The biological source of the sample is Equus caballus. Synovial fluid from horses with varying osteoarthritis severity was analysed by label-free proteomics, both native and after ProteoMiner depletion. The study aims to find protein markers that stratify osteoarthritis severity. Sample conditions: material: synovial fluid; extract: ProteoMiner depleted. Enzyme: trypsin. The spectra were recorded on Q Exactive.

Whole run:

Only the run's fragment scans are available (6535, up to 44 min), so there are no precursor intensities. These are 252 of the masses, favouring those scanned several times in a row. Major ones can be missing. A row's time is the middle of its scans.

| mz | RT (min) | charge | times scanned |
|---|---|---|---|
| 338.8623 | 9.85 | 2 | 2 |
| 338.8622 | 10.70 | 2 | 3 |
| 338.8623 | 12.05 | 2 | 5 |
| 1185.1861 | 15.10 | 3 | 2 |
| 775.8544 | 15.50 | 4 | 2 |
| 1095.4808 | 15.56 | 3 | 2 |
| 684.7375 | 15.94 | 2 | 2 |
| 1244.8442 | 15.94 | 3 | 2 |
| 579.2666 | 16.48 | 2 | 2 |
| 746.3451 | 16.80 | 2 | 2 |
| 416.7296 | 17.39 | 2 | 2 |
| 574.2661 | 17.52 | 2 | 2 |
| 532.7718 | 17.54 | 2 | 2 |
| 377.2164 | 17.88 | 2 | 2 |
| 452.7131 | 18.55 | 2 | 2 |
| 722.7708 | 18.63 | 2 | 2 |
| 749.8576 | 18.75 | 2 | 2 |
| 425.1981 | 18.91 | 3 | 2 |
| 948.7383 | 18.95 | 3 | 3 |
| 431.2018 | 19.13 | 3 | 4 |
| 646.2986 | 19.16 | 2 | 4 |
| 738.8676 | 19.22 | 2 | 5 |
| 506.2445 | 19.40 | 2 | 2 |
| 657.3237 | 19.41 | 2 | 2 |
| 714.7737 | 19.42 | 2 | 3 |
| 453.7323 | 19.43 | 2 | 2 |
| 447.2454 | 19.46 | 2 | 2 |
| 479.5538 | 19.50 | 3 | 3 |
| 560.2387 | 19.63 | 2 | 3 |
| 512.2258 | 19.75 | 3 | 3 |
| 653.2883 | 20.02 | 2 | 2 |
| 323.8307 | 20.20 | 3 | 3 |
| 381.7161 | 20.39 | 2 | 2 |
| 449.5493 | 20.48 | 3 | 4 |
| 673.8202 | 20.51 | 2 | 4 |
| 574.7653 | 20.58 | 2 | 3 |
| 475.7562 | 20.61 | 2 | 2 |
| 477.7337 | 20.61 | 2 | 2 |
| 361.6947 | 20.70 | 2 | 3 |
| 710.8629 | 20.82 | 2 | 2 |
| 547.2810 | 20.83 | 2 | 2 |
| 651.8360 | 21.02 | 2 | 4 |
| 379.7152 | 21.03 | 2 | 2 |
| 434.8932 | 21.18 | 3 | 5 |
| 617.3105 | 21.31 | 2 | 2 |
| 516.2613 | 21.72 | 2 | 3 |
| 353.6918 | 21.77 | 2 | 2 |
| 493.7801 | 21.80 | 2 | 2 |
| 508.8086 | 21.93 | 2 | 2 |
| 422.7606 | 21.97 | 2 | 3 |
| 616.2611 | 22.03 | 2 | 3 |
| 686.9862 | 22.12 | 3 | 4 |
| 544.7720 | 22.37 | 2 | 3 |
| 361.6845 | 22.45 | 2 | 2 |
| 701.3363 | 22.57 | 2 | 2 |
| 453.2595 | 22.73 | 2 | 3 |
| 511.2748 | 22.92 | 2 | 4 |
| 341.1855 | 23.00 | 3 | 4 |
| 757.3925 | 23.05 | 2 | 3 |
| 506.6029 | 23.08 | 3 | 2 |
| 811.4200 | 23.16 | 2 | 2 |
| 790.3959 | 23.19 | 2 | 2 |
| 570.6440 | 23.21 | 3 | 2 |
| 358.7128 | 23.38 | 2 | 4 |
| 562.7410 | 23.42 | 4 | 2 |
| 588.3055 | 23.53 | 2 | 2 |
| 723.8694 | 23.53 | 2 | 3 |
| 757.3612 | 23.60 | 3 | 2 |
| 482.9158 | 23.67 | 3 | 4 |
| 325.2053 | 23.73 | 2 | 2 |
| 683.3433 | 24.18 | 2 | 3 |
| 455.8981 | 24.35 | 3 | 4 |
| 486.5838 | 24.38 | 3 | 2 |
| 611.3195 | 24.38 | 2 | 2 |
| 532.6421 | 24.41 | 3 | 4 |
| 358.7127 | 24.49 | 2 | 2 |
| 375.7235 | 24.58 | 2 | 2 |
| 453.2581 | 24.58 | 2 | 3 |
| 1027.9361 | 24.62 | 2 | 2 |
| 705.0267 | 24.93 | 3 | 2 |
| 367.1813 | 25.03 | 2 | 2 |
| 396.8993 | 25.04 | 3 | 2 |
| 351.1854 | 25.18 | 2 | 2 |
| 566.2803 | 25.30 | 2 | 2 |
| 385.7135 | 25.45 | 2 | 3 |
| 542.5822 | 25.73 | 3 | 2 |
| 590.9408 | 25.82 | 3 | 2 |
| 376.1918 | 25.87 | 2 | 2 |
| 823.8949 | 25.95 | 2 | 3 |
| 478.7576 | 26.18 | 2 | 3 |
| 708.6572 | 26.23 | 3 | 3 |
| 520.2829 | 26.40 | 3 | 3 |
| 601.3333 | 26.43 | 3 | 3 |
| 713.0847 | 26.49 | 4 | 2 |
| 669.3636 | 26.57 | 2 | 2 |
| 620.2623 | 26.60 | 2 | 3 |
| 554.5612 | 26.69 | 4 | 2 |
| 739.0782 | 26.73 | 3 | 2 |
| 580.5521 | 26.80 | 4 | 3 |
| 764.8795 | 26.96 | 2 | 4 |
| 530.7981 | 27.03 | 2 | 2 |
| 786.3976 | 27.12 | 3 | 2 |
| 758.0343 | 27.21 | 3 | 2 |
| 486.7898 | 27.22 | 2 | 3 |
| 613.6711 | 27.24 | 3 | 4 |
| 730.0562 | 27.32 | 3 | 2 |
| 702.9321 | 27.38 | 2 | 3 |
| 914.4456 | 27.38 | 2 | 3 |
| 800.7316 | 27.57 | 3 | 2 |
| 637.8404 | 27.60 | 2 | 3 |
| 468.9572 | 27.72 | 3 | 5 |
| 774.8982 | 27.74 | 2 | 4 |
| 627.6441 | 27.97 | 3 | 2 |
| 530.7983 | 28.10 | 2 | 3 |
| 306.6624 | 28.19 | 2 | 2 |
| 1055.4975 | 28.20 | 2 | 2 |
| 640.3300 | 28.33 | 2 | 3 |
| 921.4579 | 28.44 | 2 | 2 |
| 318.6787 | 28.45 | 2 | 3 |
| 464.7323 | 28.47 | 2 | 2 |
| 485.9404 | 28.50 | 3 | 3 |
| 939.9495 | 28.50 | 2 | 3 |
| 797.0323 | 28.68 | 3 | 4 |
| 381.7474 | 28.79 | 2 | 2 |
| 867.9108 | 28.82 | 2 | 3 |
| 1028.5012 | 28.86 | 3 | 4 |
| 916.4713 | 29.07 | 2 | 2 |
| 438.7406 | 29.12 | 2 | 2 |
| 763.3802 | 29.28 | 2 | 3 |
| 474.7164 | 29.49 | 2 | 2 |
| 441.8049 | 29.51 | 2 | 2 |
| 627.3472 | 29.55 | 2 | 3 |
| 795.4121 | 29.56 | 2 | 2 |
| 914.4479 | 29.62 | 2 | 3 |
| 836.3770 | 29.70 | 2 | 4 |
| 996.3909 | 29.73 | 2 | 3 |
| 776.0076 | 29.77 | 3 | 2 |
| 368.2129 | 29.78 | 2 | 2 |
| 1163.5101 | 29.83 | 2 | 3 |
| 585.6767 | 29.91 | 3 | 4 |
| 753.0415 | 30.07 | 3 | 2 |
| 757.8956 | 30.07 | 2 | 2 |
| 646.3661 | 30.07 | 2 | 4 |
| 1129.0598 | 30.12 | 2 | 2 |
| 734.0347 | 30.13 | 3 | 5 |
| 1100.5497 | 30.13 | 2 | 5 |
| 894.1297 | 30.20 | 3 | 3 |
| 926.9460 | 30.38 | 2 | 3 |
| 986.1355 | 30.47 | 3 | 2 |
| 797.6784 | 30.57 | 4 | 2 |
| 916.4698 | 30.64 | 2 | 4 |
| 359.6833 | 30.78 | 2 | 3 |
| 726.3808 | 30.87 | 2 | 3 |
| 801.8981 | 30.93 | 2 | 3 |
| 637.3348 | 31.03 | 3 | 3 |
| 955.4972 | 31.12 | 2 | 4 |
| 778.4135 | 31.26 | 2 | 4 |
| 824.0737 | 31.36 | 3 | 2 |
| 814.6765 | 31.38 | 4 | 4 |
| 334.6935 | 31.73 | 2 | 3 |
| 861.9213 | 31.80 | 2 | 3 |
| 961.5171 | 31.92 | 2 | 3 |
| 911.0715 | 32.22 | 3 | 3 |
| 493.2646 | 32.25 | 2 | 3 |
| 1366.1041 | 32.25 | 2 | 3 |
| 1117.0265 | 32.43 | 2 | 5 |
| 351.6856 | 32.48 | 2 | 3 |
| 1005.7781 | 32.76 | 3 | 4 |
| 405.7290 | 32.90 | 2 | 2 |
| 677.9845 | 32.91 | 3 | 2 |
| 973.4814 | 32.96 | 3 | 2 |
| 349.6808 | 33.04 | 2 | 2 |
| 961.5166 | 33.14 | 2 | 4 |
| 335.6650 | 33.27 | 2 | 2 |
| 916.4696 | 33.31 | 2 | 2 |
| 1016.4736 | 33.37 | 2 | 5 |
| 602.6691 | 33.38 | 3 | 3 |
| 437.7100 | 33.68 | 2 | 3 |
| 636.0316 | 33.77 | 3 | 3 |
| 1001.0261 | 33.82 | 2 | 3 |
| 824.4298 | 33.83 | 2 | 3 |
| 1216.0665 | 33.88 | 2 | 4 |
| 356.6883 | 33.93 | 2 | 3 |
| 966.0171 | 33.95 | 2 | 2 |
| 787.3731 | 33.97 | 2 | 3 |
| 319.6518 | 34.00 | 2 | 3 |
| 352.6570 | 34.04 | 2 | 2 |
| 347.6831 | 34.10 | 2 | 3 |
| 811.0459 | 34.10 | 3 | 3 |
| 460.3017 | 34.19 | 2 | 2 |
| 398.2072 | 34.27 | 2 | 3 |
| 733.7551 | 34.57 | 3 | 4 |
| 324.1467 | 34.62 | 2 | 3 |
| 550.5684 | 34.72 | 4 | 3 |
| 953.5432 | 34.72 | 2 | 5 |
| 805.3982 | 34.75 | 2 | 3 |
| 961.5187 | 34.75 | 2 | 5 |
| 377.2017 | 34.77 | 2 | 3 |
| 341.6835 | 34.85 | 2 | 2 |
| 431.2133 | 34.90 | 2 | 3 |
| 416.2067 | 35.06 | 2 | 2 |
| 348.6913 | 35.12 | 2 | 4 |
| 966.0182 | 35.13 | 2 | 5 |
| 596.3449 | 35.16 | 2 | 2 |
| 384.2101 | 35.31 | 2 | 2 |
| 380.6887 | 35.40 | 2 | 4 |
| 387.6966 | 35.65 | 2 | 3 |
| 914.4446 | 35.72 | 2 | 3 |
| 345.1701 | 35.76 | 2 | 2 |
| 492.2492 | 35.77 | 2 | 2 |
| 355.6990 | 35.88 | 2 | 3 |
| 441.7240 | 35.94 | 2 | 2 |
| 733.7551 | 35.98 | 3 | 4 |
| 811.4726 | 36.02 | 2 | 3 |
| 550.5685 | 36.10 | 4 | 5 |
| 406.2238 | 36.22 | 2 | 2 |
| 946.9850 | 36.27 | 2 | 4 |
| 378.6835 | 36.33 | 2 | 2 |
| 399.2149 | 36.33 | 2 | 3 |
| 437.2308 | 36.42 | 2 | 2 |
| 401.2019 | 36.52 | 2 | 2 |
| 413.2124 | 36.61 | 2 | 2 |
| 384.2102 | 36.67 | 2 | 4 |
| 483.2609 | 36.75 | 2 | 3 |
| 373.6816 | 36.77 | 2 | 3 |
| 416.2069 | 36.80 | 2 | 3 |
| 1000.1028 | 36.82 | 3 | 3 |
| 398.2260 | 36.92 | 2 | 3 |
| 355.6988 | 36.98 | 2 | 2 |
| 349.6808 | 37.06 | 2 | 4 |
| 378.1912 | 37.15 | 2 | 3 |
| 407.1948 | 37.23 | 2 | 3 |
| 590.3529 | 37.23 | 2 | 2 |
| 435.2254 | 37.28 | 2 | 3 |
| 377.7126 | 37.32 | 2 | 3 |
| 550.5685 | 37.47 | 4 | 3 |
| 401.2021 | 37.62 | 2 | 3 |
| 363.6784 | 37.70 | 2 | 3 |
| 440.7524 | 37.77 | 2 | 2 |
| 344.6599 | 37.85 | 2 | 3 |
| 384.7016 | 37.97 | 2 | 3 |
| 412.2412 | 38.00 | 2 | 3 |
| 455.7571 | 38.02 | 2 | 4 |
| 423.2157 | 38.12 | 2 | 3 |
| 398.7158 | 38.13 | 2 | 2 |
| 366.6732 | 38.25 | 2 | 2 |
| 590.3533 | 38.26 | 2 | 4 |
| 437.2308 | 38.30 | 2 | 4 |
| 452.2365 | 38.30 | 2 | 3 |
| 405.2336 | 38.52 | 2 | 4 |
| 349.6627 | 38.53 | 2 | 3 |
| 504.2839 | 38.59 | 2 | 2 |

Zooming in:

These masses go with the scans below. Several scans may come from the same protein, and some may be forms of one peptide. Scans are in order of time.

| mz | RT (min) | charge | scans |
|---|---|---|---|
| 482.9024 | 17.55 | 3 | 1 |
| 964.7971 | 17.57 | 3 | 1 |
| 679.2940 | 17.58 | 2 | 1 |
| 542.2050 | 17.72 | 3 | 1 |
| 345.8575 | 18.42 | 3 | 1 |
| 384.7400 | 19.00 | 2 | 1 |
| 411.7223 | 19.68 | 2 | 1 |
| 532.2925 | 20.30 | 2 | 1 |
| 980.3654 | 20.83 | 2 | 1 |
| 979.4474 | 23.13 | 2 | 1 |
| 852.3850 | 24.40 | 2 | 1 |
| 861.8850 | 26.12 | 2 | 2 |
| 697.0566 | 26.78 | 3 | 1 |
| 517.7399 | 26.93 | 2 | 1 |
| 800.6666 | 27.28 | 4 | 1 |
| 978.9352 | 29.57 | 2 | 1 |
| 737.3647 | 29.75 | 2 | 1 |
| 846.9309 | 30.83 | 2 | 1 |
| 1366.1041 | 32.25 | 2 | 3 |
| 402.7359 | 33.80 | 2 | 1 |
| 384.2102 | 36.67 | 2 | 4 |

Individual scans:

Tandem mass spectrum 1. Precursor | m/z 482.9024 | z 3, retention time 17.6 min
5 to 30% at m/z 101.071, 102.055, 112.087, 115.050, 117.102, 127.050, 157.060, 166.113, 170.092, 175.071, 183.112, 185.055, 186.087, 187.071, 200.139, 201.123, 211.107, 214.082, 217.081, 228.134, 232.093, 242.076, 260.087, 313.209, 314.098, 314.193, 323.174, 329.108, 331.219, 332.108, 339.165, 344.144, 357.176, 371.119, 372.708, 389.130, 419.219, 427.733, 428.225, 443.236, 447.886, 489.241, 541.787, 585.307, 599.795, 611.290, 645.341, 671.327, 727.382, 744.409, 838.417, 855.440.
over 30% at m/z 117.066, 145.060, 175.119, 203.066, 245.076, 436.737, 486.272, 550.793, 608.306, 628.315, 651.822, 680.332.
Candidate: SGSDEVQVGQERR, 99%
From: Complement C3 (C3, A0A9L0RG95)
Peaks accounted for: 101.071 is Q immonium, 102.055 is E immonium, 112.087 is R-NH3 immonium, 117.066 is a2, 127.050 is b2-H2O, 145.060 is b2, 166.113 is y2 2+, 175.071 is int. SD-CO, 175.119 is y1, 185.055 is int. SD-H2O, 186.087 is int. GQ, 200.139 is int. VQ-CO, 203.066 is int. SD, 214.082 is b3-H2O, 217.081 is int. DE-CO, 228.134 is int. VQ, 232.093 is b3, 242.076 is int. GSD-H2O, 245.076 is int. DE, 260.087 is int. GSD, 313.209 is y2-H2O, 314.098 is int. SDE-H2O, 314.193 is y2-NH3, 323.174 is y5 2+, 329.108 is b4-H2O, 331.219 is y2, 332.108 is int. SDE, 339.165 is int. EVQ-H2O, 344.144 is int. DEV, 357.176 is int. EVQ, 372.708 is y6 2+, 389.130 is int. GSDE, 427.733 is y7-H2O 2+, 428.225 is y7-NH3 2+, 436.737 is y7 2+, 443.236 is y3-NH3, 486.272 is y8 2+, 541.787 is y9-H2O 2+, 550.793 is y9 2+, 599.795 is y10-NH3 2+, 608.306 is y10 2+, 628.315 is y5-NH3, 645.341 is y5, 651.822 is y11 2+, 671.327 is y12-H2O 2+, 680.332 is y12 2+, 727.382 is y6-NH3, 744.409 is y6, 855.440 is y7-NH3

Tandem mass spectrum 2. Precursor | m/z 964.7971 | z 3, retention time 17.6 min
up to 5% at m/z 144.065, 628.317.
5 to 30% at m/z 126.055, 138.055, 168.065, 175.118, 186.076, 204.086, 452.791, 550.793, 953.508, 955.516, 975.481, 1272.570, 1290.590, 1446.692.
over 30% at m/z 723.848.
Candidate: [Acetyl]-AAVSEGAVKSTC[Carbamidomethyl]RSWC[Carbamidomethyl]GHPSSFLLDK, 45%; TVPRGSGTASC[Carbamidomethyl]PHC[Carbamidomethyl]QPVRTQDAGGAAPR picked at isotope +1, 10%
Different peptides fit this precursor.
From: BicC family RNA binding protein 1 (BICC1, A0A3Q2LT78), if the peptide is right
Fragments explained for the leading candidate: 550.793 is y10 2+, 723.848 is b14 2+, 1446.692 is b14

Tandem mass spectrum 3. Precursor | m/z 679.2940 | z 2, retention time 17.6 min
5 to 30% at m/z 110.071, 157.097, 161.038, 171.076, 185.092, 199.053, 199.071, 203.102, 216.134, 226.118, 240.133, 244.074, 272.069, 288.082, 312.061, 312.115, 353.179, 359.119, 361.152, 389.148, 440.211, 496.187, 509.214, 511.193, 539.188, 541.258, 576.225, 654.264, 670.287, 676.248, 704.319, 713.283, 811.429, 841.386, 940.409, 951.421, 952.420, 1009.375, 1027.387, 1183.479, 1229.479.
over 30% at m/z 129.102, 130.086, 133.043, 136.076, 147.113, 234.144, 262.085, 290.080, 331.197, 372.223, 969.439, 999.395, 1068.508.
Candidate: no confident match

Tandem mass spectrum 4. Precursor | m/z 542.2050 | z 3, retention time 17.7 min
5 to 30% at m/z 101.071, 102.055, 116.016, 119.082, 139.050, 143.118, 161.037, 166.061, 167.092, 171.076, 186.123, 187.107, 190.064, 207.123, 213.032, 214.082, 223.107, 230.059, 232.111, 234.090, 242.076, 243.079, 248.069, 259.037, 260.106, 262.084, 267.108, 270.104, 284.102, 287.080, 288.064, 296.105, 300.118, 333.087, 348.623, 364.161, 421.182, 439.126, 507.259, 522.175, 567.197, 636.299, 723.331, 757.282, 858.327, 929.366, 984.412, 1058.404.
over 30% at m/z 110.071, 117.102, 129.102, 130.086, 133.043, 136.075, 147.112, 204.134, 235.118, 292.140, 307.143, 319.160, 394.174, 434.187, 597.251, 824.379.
Candidate: [Carbamidomethyl]-C[Carbamidomethyl]DPHEATC[Carbamidomethyl]YDDGK, 70%
From: Fibronectin (FN1, Q28377), if the peptide is right
Peaks accounted for: 102.055 is E immonium, 110.071 is H immonium, 129.102 is y1-H2O, 130.086 is y1-NH3, 133.043 is C(cam) immonium, 136.075 is Y immonium, 147.112 is y1, 186.123 is y2-H2O, 187.107 is y2-NH3, 190.064 is a1, 204.134 is y2, 284.102 is b4 2+, 319.160 is y3, 333.087 is b2, 348.623 is b5 2+, 364.161 is int. PHE, 434.187 is y4, 439.126 is int. C[Carbamidomethyl]YD, 567.197 is b4, 597.251 is y5, 757.282 is y6, 858.327 is y7, 929.366 is y8, 1058.404 is y9

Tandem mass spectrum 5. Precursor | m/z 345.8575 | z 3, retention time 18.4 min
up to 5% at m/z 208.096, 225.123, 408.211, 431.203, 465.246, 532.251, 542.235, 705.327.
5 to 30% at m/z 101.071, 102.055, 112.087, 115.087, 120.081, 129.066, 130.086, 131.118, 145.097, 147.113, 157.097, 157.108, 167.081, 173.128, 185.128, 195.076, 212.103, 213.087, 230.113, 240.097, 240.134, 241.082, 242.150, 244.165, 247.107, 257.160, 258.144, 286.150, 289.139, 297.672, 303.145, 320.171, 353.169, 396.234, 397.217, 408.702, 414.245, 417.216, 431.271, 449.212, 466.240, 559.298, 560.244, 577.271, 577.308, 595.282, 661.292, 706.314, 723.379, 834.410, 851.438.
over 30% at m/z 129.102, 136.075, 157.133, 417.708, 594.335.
Candidate: ALQEYRQK, 99%
From: Clusterin (CLU, Q29482)
Peaks accounted for: 101.071 is Q immonium, 102.055 is E immonium, 112.087 is R-NH3 immonium, 129.102 is y1-H2O, 130.086 is y1-NH3, 136.075 is Y immonium, 147.113 is y1, 157.133 is a2, 185.128 is b2, 242.150 is int. LQ, 257.160 is y2-H2O, 258.144 is y2-NH3, 297.672 is y4 2+, 320.171 is int. YR, 414.245 is y3-NH3, 417.216 is y6-H2O 2+, 417.708 is y6-NH3 2+, 431.203 is int. EYR-H2O, 431.271 is y3, 449.212 is int. EYR, 577.271 is int. QEYR, 577.308 is y4-NH3, 594.335 is y4, 723.379 is y5, 834.410 is y6-NH3, 851.438 is y6

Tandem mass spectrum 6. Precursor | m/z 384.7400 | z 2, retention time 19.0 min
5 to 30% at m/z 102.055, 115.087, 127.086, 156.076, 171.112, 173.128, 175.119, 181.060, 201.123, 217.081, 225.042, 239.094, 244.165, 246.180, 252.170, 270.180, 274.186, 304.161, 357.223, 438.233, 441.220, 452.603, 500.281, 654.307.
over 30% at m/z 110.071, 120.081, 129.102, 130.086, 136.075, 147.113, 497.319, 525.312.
Candidate: SIRPAPK, 95%
From: Complement C3 (C3, A0A9L0RG95)
Peaks accounted for: 129.102 is y1-H2O, 130.086 is y1-NH3, 147.113 is y1, 173.128 is a2, 201.123 is b2, 244.165 is y2, 357.223 is b3, 497.319 is a5, 525.312 is b5

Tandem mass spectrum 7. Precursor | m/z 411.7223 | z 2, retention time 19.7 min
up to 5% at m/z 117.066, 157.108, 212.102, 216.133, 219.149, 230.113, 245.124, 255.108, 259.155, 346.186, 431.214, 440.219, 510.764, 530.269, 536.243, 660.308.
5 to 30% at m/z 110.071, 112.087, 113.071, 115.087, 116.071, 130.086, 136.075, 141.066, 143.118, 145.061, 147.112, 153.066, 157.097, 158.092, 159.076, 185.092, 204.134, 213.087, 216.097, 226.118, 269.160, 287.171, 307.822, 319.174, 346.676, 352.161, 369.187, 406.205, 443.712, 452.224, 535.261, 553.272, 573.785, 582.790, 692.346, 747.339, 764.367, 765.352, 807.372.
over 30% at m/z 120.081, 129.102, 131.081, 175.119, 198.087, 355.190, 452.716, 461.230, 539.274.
Candidate: unidentified

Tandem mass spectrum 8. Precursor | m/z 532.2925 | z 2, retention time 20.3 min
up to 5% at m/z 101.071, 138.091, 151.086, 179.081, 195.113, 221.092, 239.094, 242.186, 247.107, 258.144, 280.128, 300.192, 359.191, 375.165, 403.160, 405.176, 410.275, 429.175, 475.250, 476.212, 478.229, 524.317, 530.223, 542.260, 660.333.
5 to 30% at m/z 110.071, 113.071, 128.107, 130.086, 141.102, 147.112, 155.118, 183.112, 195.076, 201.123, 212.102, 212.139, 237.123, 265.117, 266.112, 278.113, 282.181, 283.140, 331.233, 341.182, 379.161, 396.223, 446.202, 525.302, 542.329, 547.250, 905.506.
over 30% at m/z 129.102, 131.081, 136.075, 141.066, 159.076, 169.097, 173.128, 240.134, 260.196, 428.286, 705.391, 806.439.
Candidate: EKTFGGSPLK, 60%
From: ASXL transcriptional regulator 1 (ASXL1, A0A9L0T5C8), if the peptide is right
Peaks accounted for: 129.102 is y1-H2O, 130.086 is y1-NH3, 147.112 is y1, 240.134 is b2-H2O, 242.186 is y2-H2O, 258.144 is b2, 260.196 is y2, 341.182 is b3-H2O, 359.191 is b3, 705.391 is y7, 806.439 is y8

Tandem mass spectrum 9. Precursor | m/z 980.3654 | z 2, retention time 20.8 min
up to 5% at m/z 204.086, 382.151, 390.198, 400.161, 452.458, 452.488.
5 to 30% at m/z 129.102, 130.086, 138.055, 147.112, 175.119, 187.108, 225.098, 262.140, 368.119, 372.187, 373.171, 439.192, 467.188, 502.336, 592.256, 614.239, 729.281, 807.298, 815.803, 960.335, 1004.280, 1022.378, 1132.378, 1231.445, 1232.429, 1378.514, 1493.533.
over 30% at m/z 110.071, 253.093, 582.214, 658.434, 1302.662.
Candidate: DVDHDFVGDAC[Carbamidomethyl]DSDQDK and a sodium ion in place of a proton (+21.982 Da), position not fixed by the fragments, 90%
From: Cartilage oligomeric matrix protein (COMP, F6U3D3)
Peaks accounted for: 110.071 is H immonium, 129.102 is y1-H2O, 130.086 is y1-NH3, 147.112 is y1, 187.108 is a2, 225.098 is int. DH-CO, 253.093 is int. DH, 262.140 is y2, 368.119 is int. DHD, 372.187 is y3-H2O, 373.171 is y3-NH3, 390.198 is y3, 400.161 is int. HDF, 439.192 is a4, 467.188 is b4, 582.214 is b5, 592.256 is y5, 729.281 is b6, 807.298 is y14-NH3 2+, 815.803 is y14 2+, 960.335 is y8, 1132.378 is y10, 1378.514 is y12, 1493.533 is y13

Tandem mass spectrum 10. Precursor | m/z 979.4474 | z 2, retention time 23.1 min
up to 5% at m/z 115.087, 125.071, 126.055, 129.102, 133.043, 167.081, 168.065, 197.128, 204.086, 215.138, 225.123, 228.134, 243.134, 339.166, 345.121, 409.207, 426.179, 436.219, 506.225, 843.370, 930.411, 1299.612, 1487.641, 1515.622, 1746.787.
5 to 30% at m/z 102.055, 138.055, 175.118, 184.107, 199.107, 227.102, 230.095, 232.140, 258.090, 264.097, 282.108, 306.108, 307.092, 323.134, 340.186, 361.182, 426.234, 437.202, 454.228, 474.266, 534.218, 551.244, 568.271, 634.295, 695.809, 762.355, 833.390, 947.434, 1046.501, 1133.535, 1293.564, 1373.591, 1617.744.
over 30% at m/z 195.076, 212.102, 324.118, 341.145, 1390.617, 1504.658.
Candidate: NPELNPC[Carbamidomethyl]SVNAQC[Carbamidomethyl]IEGR, 99%
From: Thrombospondin-4 (THBS4, F7E0P3)
Peaks accounted for: 102.055 is E immonium, 133.043 is C(cam) immonium, 175.118 is y1, 184.107 is a2, 195.076 is b2-NH3, 199.107 is int. PE-CO, 212.102 is b2, 215.138 is int. EL-CO, 225.123 is int. EL-H2O, 227.102 is int. PE, 228.134 is int. LN, 230.095 is int. PC[Carbamidomethyl]-CO, 232.140 is y2, 243.134 is int. EL, 258.090 is int. PC[Carbamidomethyl], 323.134 is b3-H2O, 324.118 is b3-NH3, 340.186 is int. PEL, 341.145 is b3, 345.121 is int. PC[Carbamidomethyl]S, 361.182 is y3, 426.234 is a4, 436.219 is b4-H2O, 437.202 is b4-NH3, 454.228 is b4, 474.266 is y4, 551.244 is b5-NH3, 568.271 is b5, 634.295 is y5, 695.809 is y12 2+, 762.355 is y6, 833.390 is y7, 930.411 is y8-NH3, 947.434 is y8, 1046.501 is y9, 1133.535 is y10, 1293.564 is y11, 1373.591 is y12-NH3, 1390.617 is y12, 1487.641 is y13-NH3, 1504.658 is y13, 1617.744 is y14, 1746.787 is y15

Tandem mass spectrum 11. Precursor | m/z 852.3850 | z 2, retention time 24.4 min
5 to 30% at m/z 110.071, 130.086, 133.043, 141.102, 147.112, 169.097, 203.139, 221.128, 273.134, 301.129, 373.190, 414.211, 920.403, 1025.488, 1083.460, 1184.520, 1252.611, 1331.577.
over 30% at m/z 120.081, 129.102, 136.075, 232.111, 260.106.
Candidate: C[Carbamidomethyl]VLFTYGGC[Carbamidomethyl]RGNGN[Deamidated]K, 45%; C[Carbamidomethyl]VLFTYGGC[Carbamidomethyl]RGN[Deamidated]GNK, 35%
The doubt is over which residue is modified.
From: Protein AMBP (AMBP, A0A5F5PEG5), if the peptide is right
Fragments explained for the leading candidate: 120.081 is F immonium, 129.102 is y1-H2O, 130.086 is y1-NH3, 133.043 is a1, 136.075 is Y immonium, 147.112 is y1, 232.111 is a2, 260.106 is b2, 373.190 is b3, 920.403 is y9, 1083.460 is y10, 1331.577 is y12

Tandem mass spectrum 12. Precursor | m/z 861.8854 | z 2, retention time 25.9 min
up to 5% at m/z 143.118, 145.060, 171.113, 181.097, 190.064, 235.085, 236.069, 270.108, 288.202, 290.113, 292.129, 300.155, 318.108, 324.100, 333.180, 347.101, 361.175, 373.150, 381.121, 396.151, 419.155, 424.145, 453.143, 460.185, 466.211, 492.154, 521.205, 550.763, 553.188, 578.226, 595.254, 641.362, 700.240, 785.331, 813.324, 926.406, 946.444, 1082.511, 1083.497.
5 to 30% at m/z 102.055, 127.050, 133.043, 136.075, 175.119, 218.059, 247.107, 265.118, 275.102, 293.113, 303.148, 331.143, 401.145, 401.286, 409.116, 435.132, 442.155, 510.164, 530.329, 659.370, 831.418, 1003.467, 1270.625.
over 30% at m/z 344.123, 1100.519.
Candidate: EYC[Carbamidomethyl]GIPGDGDEELLR, 99%
From: Protein AMBP (AMBP, A0A5F5PEG5)
Peaks accounted for: 102.055 is a1, 133.043 is C(cam) immonium, 136.075 is Y immonium, 143.118 is int. GI-CO, 171.113 is int. GI, 175.119 is y1, 190.064 is int. C[Carbamidomethyl]G-CO, 218.059 is int. C[Carbamidomethyl]G, 265.118 is a2, 270.108 is int. PGD, 275.102 is b2-H2O, 288.202 is y2, 293.113 is b2, 324.100 is int. YC[Carbamidomethyl], 331.143 is int. C[Carbamidomethyl]GI, 381.121 is int. YC[Carbamidomethyl]G, 401.286 is y3, 435.132 is b3-H2O, 442.155 is int. PGDGD, 453.143 is b3, 492.154 is b4-H2O, 510.164 is b4, 530.329 is y4, 550.763 is y10 2+, 641.362 is y5-H2O, 659.370 is y5, 831.418 is y7, 946.444 is y8, 1003.467 is y9, 1082.511 is y10-H2O, 1083.497 is y10-NH3, 1100.519 is y10, 1270.625 is y12

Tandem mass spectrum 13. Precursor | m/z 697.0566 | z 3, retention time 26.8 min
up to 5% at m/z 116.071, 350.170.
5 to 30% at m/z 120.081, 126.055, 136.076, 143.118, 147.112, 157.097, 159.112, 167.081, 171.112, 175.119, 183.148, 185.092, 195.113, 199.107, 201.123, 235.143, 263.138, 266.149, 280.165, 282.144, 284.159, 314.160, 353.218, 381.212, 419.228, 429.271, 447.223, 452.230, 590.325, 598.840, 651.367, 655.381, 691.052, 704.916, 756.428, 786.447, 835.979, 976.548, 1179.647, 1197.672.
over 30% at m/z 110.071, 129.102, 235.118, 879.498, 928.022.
Candidate: HPPSVYVLPPTREQLSLR, 99%
From: Ig mu chain C region (IGHM, A0A3Q2H908)
Peaks accounted for: 110.071 is H immonium, 136.076 is Y immonium, 157.097 is int. PS-CO, 167.081 is int. PS-H2O, 171.112 is int. PT-CO, 175.119 is y1, 185.092 is int. PS, 195.113 is int. PP, 199.107 is int. PT, 201.123 is int. LS, 235.118 is b2, 235.143 is int. VY-CO, 263.138 is int. VY, 266.149 is int. PSV-H2O, 282.144 is int. PPS, 284.159 is int. PSV, 314.160 is b3-H2O, 350.170 is int. SVY, 381.212 is int. PPSV, 447.223 is int. PSVY, 590.325 is y10-NH3 2+, 598.840 is y10 2+, 651.367 is y17 3+, 655.381 is y11 2+, 691.052 is precursor-H2O 3+, 704.916 is y12 2+, 786.447 is y13 2+, 835.979 is y14 2+, 879.498 is y15 2+, 928.022 is y16 2+, 976.548 is y17 2+, 1179.647 is y10-NH3

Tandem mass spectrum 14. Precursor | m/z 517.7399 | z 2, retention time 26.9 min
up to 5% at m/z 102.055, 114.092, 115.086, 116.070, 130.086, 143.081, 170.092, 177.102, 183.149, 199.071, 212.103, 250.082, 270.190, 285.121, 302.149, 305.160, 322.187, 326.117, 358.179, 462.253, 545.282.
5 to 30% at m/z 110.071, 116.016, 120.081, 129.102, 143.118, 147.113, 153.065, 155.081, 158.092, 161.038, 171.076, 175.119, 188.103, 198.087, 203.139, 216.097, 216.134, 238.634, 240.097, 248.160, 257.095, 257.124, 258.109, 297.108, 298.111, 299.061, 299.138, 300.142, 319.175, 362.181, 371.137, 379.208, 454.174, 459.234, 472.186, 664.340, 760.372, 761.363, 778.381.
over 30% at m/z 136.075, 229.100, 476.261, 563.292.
Candidate: none found

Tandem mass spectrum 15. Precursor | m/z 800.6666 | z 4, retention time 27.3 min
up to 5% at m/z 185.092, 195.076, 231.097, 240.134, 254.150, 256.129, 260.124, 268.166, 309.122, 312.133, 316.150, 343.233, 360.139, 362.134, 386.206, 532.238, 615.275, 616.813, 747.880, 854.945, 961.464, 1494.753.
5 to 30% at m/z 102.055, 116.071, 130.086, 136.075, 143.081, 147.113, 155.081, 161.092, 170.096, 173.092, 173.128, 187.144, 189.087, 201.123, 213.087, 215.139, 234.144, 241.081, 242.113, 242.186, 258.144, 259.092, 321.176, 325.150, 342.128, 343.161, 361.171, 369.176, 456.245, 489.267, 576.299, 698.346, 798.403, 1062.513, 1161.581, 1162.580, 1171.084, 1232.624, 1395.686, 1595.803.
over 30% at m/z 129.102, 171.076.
Candidate: STATISGLKPGVDYTITVYAVTGRGDSPASSK, 99%
From: Fibronectin (FN1, Q28377)
Peaks accounted for: 129.102 is y1-H2O, 130.086 is y1-NH3, 136.075 is Y immonium, 147.113 is y1, 155.081 is int. PG, 161.092 is y3 2+, 171.076 is b2-H2O, 173.092 is int. TA, 173.128 is int. IS-CO, 185.092 is int. SP, 187.144 is int. TI-CO, 189.087 is b2, 201.123 is int. IS, 215.139 is int. TI, 234.144 is y2, 240.134 is int. ISG-H2O, 242.113 is b3-H2O, 242.186 is int. LK, 254.150 is int. PGV, 256.129 is int. SPA, 258.144 is int. ISG, 260.124 is b3, 321.176 is y3, 343.161 is b4-H2O, 361.171 is b4, 369.176 is int. PGVD, 456.245 is b5-H2O, 489.267 is y5, 532.238 is int. PGVDY, 576.299 is y6, 616.813 is y13 2+, 698.346 is y14 2+, 747.880 is y15 2+, 798.403 is y16 2+, 854.945 is y17 2+, 961.464 is y10, 1062.513 is y11, 1161.581 is y12, 1162.580 is y23-NH3 2+, 1171.084 is y23 2+, 1232.624 is y13, 1395.686 is y14, 1494.753 is y15, 1595.803 is y16

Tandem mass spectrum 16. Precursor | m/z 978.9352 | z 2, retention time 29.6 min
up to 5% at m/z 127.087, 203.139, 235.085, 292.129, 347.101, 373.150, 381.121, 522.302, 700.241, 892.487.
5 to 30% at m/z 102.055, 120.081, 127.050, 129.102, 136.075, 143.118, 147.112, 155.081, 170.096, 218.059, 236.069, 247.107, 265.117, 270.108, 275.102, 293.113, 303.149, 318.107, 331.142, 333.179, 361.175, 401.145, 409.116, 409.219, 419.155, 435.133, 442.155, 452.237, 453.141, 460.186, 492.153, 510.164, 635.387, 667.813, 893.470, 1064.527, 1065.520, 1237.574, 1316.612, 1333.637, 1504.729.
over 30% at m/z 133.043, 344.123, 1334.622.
Relative to scan 12, this peptide measures about 234.10 Da heavier. Recurring here: scan 12's b2, b3 and b4. Moved by the same mass: that scan's y1 to 409.219 (y3 here), y2 to 522.302 (y4 here), y3 to 635.387 (y5 here), y5 to 893.470 (y7 here), y7 to 1065.520 (y9 here).
Candidate: EYC[Carbamidomethyl]GIPGDGDEELLRFS, 99%
From: Protein AMBP (AMBP, A0A5F5PEG5)
Peaks accounted for: 102.055 is a1, 120.081 is F immonium, 127.087 is int. PG-CO, 133.043 is C(cam) immonium, 136.075 is Y immonium, 155.081 is int. PG, 218.059 is int. C[Carbamidomethyl]G, 265.117 is a2, 270.108 is int. PGD, 275.102 is b2-H2O, 293.113 is b2, 331.142 is int. C[Carbamidomethyl]GI, 381.121 is int. YC[Carbamidomethyl]G, 409.219 is y3, 435.133 is b3-H2O, 442.155 is int. PGDGD, 453.141 is b3, 492.153 is b4-H2O, 510.164 is b4, 522.302 is y4, 635.387 is y5, 667.813 is y12 2+, 893.470 is y7, 1065.520 is y9, 1237.574 is y11, 1316.612 is y12-H2O, 1334.622 is y12, 1504.729 is y14

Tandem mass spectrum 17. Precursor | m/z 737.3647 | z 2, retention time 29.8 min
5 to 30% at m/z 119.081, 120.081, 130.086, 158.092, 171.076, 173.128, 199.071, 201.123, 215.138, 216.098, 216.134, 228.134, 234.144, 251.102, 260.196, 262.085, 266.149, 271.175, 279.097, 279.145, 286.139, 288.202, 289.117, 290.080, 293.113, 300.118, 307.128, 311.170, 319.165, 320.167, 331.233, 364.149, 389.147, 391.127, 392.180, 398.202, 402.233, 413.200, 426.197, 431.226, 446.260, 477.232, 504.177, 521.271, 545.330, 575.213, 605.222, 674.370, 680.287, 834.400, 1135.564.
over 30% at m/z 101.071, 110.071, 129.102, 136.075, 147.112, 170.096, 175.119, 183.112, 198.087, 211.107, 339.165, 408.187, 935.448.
Candidate: [Gln->pyro-Glu]-QVQSLTC[Carbamidomethyl]EVDALK, 99%
From: Vimentin (VIM, A0A3Q2HXD5)
Peaks accounted for: 101.071 is Q immonium, 129.102 is y1-H2O, 130.086 is y1-NH3, 147.112 is y1, 183.112 is a2, 211.107 is b2, 260.196 is y2, 286.139 is int. VDA, 311.170 is a3, 331.233 is y3, 339.165 is b3, 389.147 is int. C[Carbamidomethyl]EV, 391.127 is int. TC[Carbamidomethyl]E, 398.202 is a4, 408.187 is b4-H2O, 426.197 is b4, 446.260 is y4, 504.177 is int. C[Carbamidomethyl]EVD, 521.271 is b5-H2O, 545.330 is y5, 674.370 is y6, 834.400 is y7, 935.448 is y8, 1135.564 is y10

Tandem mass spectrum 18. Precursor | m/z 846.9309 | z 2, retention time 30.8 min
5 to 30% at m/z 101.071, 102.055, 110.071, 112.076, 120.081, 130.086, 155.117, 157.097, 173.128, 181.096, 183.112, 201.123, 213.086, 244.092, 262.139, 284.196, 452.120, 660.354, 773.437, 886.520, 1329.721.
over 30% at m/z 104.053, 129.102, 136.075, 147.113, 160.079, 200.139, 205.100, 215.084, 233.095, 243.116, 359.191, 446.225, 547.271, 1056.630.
Candidate: MTMDSAGLLLLTSPDK, 99%
From: Inter-alpha-trypsin inhibitor heavy chain 4 (ITIH4, A0A3Q2H3F6)
Peaks accounted for: 104.053 is M immonium, 129.102 is y1-H2O, 130.086 is y1-NH3, 147.113 is y1, 205.100 is a2, 213.086 is int. PD, 215.084 is b2-H2O, 233.095 is b2, 262.139 is y2, 284.196 is int. GLL, 359.191 is y3, 446.225 is y4, 547.271 is y5, 660.354 is y6, 773.437 is y7, 886.520 is y8, 1056.630 is y10, 1329.721 is y13

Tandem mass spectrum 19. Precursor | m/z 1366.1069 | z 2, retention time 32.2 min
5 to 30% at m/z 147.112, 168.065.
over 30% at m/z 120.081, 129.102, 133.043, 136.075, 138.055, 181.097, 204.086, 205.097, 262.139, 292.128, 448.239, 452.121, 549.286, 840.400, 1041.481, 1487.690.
Candidate: FGSYC[Carbamidomethyl]PTTC[Carbamidomethyl]GIADFLSNYQTSVDK, 90%
From: Fibrinogen gamma chain (FGG, F6W2Y1)
Peaks accounted for: 120.081 is F immonium, 129.102 is y1-H2O, 133.043 is C(cam) immonium, 136.075 is Y immonium, 147.112 is y1, 205.097 is b2, 262.139 is y2, 292.128 is b3, 448.239 is y4, 549.286 is y5, 840.400 is y7, 1041.481 is y9, 1487.690 is y13

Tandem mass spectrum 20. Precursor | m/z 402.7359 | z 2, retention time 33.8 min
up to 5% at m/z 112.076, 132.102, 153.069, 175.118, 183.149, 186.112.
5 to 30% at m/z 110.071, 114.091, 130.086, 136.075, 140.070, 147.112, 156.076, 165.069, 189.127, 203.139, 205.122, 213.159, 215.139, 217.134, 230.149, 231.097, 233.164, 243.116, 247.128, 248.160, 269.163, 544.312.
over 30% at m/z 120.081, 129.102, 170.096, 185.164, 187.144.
Candidate: unknown

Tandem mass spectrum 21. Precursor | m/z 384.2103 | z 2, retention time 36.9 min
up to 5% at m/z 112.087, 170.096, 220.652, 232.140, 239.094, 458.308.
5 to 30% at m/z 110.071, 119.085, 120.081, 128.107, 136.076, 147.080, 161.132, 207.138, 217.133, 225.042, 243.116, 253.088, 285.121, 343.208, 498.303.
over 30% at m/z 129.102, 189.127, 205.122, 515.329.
Candidate: HDGRLVA, 80%
From: Fascin (FSCN1, A0A3Q2HA81), if the peptide is right
Peaks accounted for: 110.071 is H immonium, 112.087 is R-NH3 immonium, 189.127 is y2, 253.088 is b2, 458.308 is y4, 498.303 is y5-NH3, 515.329 is y5

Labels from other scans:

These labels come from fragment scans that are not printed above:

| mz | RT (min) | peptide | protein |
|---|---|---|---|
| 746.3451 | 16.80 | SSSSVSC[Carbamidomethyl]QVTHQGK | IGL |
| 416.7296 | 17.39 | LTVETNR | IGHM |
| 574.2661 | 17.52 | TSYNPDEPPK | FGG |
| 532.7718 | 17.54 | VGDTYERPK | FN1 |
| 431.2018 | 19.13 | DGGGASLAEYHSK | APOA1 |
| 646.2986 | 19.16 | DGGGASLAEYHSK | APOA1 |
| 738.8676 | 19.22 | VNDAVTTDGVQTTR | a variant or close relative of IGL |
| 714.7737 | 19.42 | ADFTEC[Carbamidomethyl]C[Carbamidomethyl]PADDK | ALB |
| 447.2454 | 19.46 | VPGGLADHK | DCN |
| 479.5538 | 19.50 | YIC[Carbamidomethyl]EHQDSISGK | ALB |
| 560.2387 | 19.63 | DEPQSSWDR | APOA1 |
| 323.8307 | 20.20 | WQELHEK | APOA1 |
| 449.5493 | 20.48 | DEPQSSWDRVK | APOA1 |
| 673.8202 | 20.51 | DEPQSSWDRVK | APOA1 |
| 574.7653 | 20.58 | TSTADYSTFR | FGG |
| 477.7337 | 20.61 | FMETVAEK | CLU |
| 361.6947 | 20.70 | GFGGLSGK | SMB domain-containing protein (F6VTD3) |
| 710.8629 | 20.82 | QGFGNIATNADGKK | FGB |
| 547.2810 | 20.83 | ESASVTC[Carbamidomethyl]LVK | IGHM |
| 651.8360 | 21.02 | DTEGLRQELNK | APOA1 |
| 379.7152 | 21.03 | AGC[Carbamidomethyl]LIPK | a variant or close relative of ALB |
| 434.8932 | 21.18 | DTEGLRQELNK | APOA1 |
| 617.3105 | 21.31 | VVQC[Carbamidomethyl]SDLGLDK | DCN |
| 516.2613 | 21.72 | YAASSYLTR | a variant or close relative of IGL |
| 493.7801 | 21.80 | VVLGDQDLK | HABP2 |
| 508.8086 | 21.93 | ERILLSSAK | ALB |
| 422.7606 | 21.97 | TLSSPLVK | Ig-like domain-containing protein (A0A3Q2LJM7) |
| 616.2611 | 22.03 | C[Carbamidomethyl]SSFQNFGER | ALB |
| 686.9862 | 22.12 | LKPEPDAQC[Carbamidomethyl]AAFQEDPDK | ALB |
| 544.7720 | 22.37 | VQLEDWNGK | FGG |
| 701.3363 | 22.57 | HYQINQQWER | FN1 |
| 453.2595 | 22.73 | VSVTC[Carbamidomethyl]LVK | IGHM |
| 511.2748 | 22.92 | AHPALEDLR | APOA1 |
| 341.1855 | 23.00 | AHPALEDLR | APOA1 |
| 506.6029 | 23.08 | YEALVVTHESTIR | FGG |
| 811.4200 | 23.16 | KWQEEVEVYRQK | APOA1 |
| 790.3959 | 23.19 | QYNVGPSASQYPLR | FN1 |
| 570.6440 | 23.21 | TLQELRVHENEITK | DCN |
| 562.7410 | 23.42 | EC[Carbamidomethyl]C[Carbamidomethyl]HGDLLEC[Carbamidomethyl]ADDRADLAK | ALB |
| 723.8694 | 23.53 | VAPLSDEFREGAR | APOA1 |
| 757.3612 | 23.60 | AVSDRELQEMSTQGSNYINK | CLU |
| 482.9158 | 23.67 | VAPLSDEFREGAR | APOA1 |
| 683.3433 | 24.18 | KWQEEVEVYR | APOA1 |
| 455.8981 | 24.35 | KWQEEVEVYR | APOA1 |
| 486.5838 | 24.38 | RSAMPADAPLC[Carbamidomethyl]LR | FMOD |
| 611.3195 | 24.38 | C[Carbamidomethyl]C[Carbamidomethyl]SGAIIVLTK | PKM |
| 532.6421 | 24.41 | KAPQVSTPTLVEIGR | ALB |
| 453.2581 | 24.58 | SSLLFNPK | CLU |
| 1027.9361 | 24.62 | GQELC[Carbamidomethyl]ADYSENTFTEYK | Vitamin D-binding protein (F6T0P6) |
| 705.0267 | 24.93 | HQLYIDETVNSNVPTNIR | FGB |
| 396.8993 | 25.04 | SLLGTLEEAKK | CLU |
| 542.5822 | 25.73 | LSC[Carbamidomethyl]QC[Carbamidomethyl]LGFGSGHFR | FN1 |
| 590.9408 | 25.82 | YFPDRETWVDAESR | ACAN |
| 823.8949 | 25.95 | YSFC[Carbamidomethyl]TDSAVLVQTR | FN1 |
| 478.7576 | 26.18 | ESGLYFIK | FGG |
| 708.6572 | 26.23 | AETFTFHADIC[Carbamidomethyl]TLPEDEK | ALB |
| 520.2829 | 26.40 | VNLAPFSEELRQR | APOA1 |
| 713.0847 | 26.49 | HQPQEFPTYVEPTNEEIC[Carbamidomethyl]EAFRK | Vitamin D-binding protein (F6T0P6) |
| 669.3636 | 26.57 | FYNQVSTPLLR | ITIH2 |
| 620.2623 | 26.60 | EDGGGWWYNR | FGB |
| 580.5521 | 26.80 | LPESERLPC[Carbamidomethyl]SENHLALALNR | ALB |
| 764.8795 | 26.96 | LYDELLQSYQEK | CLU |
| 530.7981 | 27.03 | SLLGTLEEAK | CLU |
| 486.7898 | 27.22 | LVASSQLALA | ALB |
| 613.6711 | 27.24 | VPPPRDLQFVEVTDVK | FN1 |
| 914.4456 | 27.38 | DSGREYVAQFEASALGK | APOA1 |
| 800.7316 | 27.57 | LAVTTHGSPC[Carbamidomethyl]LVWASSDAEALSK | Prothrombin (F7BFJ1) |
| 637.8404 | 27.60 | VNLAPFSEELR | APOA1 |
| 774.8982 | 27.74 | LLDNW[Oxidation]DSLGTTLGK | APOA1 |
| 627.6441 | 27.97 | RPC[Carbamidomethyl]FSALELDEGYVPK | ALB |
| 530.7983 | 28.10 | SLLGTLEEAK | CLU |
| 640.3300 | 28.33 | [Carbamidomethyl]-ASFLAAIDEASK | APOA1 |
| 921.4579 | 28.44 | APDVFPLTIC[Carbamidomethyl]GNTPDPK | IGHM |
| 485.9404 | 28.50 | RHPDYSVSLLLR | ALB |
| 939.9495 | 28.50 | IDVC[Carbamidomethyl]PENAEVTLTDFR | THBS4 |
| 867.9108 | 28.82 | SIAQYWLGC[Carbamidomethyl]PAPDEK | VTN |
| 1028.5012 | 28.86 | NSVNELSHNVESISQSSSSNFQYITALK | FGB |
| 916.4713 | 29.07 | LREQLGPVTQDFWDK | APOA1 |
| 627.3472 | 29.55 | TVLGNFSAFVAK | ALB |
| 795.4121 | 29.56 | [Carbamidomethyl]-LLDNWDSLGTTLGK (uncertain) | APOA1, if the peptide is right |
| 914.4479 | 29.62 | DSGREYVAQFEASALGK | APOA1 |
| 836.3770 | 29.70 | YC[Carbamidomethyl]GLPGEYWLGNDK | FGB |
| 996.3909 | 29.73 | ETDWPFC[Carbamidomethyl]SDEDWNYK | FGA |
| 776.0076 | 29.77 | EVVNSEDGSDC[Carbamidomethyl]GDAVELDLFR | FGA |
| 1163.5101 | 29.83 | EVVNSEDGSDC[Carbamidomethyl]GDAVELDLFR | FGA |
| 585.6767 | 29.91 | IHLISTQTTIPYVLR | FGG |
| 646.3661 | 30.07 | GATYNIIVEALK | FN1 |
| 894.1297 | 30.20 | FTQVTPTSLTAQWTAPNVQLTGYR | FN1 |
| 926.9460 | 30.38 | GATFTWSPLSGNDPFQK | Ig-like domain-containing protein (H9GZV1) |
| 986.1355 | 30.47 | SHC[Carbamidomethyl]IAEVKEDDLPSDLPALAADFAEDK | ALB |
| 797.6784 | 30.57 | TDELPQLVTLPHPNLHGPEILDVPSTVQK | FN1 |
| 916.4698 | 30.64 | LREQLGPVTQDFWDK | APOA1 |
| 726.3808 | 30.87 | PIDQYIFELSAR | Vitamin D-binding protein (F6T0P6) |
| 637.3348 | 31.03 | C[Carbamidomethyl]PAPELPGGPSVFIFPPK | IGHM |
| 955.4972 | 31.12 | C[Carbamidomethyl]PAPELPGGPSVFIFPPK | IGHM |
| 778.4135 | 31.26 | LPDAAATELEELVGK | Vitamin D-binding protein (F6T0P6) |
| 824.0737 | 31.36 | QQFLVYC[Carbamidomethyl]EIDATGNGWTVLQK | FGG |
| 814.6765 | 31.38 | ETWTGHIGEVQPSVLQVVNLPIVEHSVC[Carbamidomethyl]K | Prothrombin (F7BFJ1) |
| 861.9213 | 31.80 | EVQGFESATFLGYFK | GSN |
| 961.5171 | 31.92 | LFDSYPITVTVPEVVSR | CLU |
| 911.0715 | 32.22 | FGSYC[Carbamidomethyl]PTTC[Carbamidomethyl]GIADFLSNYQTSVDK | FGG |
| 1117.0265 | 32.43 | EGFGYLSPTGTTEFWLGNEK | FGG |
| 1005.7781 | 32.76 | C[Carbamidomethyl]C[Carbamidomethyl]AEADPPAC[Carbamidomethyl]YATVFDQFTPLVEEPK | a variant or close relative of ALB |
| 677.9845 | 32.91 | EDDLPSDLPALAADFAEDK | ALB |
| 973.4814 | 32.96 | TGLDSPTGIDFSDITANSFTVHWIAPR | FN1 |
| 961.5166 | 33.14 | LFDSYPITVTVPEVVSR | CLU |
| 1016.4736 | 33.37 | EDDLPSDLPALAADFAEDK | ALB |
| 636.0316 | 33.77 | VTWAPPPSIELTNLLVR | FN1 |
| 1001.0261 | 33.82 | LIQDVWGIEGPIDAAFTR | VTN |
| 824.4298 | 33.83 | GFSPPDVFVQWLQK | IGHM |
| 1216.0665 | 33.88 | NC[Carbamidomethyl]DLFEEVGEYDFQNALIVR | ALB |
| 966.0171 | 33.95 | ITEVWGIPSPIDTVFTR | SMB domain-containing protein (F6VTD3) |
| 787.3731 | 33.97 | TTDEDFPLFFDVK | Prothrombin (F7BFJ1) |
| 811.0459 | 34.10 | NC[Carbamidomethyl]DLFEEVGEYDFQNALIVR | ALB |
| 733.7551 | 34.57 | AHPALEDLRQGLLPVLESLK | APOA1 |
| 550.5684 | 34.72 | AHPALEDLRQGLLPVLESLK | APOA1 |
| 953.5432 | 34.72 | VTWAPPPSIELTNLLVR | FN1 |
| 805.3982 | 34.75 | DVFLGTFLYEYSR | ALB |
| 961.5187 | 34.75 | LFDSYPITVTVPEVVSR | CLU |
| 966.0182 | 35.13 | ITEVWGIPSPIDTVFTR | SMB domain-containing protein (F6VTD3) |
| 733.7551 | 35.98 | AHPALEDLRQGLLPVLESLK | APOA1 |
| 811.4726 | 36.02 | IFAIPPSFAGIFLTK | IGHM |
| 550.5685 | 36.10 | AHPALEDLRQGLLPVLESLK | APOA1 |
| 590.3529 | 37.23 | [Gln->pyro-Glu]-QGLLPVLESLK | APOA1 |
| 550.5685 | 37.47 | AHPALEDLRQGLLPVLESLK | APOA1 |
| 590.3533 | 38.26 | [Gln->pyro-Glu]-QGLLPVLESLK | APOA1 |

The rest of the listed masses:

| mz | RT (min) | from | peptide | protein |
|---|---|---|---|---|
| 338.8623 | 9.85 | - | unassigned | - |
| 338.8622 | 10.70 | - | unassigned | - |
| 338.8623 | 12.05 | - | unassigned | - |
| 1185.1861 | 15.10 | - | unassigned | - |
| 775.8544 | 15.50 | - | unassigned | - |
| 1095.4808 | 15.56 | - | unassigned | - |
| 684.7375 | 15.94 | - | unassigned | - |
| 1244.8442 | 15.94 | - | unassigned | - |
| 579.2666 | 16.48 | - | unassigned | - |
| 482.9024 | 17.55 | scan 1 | SGSDEVQVGQERR | Complement C3 (A0A9L0RG95) |
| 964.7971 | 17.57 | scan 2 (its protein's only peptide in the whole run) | [Acetyl]-AAVSEGAVKSTC[Carbamidomethyl]RSWC[Carbamidomethyl]GHPSSFLLDK (only a guess) | BICC1, if the peptide is right (rests on one peptide) |
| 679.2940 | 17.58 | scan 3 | unassigned | - |
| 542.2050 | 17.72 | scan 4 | [Carbamidomethyl]-C[Carbamidomethyl]DPHEATC[Carbamidomethyl]YDDGK (uncertain) | FN1, if the peptide is right |
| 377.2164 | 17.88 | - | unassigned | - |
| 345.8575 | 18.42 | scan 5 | ALQEYRQK | CLU |
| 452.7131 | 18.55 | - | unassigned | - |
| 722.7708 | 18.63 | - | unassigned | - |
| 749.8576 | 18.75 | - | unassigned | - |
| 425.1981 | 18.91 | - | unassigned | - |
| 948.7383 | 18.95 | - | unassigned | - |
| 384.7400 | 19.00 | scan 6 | SIRPAPK | Complement C3 (A0A9L0RG95) |
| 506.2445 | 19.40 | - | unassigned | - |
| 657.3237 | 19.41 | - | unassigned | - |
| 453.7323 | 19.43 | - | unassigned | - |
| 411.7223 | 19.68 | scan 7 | unassigned | - |
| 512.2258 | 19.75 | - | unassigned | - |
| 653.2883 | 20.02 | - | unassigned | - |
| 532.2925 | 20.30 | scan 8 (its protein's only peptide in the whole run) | EKTFGGSPLK (uncertain) | ASXL1, if the peptide is right (rests on one peptide) |
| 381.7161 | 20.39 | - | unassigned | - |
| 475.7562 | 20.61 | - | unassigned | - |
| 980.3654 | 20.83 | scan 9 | DVDHDFVGDAC[Carbamidomethyl]DSDQDK + a sodium ion in place of a proton (+21.982 Da) (site open) | COMP |
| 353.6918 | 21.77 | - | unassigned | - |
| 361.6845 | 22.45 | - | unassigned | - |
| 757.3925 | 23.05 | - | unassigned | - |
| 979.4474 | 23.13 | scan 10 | NPELNPC[Carbamidomethyl]SVNAQC[Carbamidomethyl]IEGR | THBS4 |
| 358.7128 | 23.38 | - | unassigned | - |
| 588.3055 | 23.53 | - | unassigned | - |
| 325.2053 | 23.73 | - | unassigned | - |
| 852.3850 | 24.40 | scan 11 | C[Carbamidomethyl]VLFTYGGC[Carbamidomethyl]RGNGN[Deamidated]K (only a guess) | AMBP, if the peptide is right |
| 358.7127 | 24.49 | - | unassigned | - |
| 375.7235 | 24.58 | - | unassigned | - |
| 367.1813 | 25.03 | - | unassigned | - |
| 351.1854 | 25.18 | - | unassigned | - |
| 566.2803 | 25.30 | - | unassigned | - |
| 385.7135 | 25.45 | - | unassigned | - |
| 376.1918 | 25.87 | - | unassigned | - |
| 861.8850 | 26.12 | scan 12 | EYC[Carbamidomethyl]GIPGDGDEELLR | AMBP |
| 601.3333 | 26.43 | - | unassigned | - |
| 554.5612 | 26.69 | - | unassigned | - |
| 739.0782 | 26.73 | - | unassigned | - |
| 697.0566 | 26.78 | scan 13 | HPPSVYVLPPTREQLSLR | IGHM |
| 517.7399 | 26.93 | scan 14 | unassigned | - |
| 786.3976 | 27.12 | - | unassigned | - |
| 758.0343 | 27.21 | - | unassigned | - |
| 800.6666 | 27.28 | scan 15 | STATISGLKPGVDYTITVYAVTGRGDSPASSK | FN1 |
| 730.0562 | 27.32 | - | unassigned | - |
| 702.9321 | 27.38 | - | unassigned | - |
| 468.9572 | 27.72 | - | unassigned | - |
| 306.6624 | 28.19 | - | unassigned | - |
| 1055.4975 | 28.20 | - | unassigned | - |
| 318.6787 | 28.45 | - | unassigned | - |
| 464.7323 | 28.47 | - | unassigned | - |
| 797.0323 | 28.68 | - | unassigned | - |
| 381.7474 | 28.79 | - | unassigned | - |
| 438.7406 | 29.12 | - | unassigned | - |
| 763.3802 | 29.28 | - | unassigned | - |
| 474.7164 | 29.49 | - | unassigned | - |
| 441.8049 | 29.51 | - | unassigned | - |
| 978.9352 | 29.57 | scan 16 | EYC[Carbamidomethyl]GIPGDGDEELLRFS | AMBP |
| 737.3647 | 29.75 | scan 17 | [Gln->pyro-Glu]-QVQSLTC[Carbamidomethyl]EVDALK | VIM |
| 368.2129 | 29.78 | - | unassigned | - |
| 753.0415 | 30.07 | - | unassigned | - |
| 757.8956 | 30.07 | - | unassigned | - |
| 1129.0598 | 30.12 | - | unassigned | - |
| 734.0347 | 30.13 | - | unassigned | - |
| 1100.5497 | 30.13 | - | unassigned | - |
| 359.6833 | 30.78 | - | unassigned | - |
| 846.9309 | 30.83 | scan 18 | MTMDSAGLLLLTSPDK | ITIH4 |
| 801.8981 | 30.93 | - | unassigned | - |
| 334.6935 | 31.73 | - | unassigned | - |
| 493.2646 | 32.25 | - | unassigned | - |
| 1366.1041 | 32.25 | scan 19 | FGSYC[Carbamidomethyl]PTTC[Carbamidomethyl]GIADFLSNYQTSVDK | FGG |
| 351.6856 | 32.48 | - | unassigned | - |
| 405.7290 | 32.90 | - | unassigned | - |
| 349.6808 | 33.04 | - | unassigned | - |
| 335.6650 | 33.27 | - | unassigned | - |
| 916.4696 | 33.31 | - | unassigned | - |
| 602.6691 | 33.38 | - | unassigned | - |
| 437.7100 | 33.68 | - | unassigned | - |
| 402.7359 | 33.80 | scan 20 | unassigned | - |
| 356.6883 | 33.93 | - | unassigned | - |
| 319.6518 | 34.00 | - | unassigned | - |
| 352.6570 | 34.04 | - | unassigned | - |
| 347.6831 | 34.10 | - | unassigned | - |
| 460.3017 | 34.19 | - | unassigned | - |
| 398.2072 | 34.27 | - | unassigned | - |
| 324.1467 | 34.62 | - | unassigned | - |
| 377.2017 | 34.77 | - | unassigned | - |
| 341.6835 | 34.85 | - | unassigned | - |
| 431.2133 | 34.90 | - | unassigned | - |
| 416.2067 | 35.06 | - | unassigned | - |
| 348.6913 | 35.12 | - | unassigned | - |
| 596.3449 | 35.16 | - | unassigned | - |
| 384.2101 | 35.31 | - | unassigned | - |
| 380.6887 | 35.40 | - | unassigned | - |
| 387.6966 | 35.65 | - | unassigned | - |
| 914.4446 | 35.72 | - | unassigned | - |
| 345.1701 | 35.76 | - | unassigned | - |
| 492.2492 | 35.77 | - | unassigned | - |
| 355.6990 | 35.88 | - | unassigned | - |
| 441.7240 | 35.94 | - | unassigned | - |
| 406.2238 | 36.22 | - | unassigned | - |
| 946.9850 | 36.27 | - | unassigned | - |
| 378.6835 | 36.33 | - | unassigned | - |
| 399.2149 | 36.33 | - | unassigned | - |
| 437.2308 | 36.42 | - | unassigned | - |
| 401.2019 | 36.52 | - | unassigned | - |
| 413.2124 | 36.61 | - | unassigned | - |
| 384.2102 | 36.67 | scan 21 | HDGRLVA (uncertain) | FSCN1, if the peptide is right |
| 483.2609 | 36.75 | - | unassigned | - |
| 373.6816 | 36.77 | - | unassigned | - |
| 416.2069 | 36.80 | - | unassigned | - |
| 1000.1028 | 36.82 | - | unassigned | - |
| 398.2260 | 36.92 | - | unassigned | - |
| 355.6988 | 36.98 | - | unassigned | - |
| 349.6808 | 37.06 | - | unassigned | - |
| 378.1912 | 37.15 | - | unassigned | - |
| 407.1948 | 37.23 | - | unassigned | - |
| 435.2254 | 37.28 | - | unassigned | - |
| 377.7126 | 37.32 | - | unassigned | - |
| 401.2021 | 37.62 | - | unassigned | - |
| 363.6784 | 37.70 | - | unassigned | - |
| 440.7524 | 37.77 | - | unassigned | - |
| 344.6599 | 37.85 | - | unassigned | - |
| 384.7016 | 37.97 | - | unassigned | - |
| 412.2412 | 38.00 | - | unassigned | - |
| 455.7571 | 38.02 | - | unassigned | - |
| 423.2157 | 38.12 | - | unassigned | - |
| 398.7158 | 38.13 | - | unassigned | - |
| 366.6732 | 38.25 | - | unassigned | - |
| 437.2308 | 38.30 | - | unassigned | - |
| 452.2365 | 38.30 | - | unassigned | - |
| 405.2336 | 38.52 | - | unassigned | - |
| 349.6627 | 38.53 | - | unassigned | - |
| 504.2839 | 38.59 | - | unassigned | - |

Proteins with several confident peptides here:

- Scans 1 and 6: 2 peptides of Complement C3 (C3, A0A9L0RG95). These scans cover residues 1439-1445 and 1644-1656 of its 1736 residues.
- Scans 12 and 16: 2 peptides of Protein AMBP (AMBP, A0A5F5PEG5). These scans cover residues 335-351 of its 352 residues. Scan 11 may belong here too.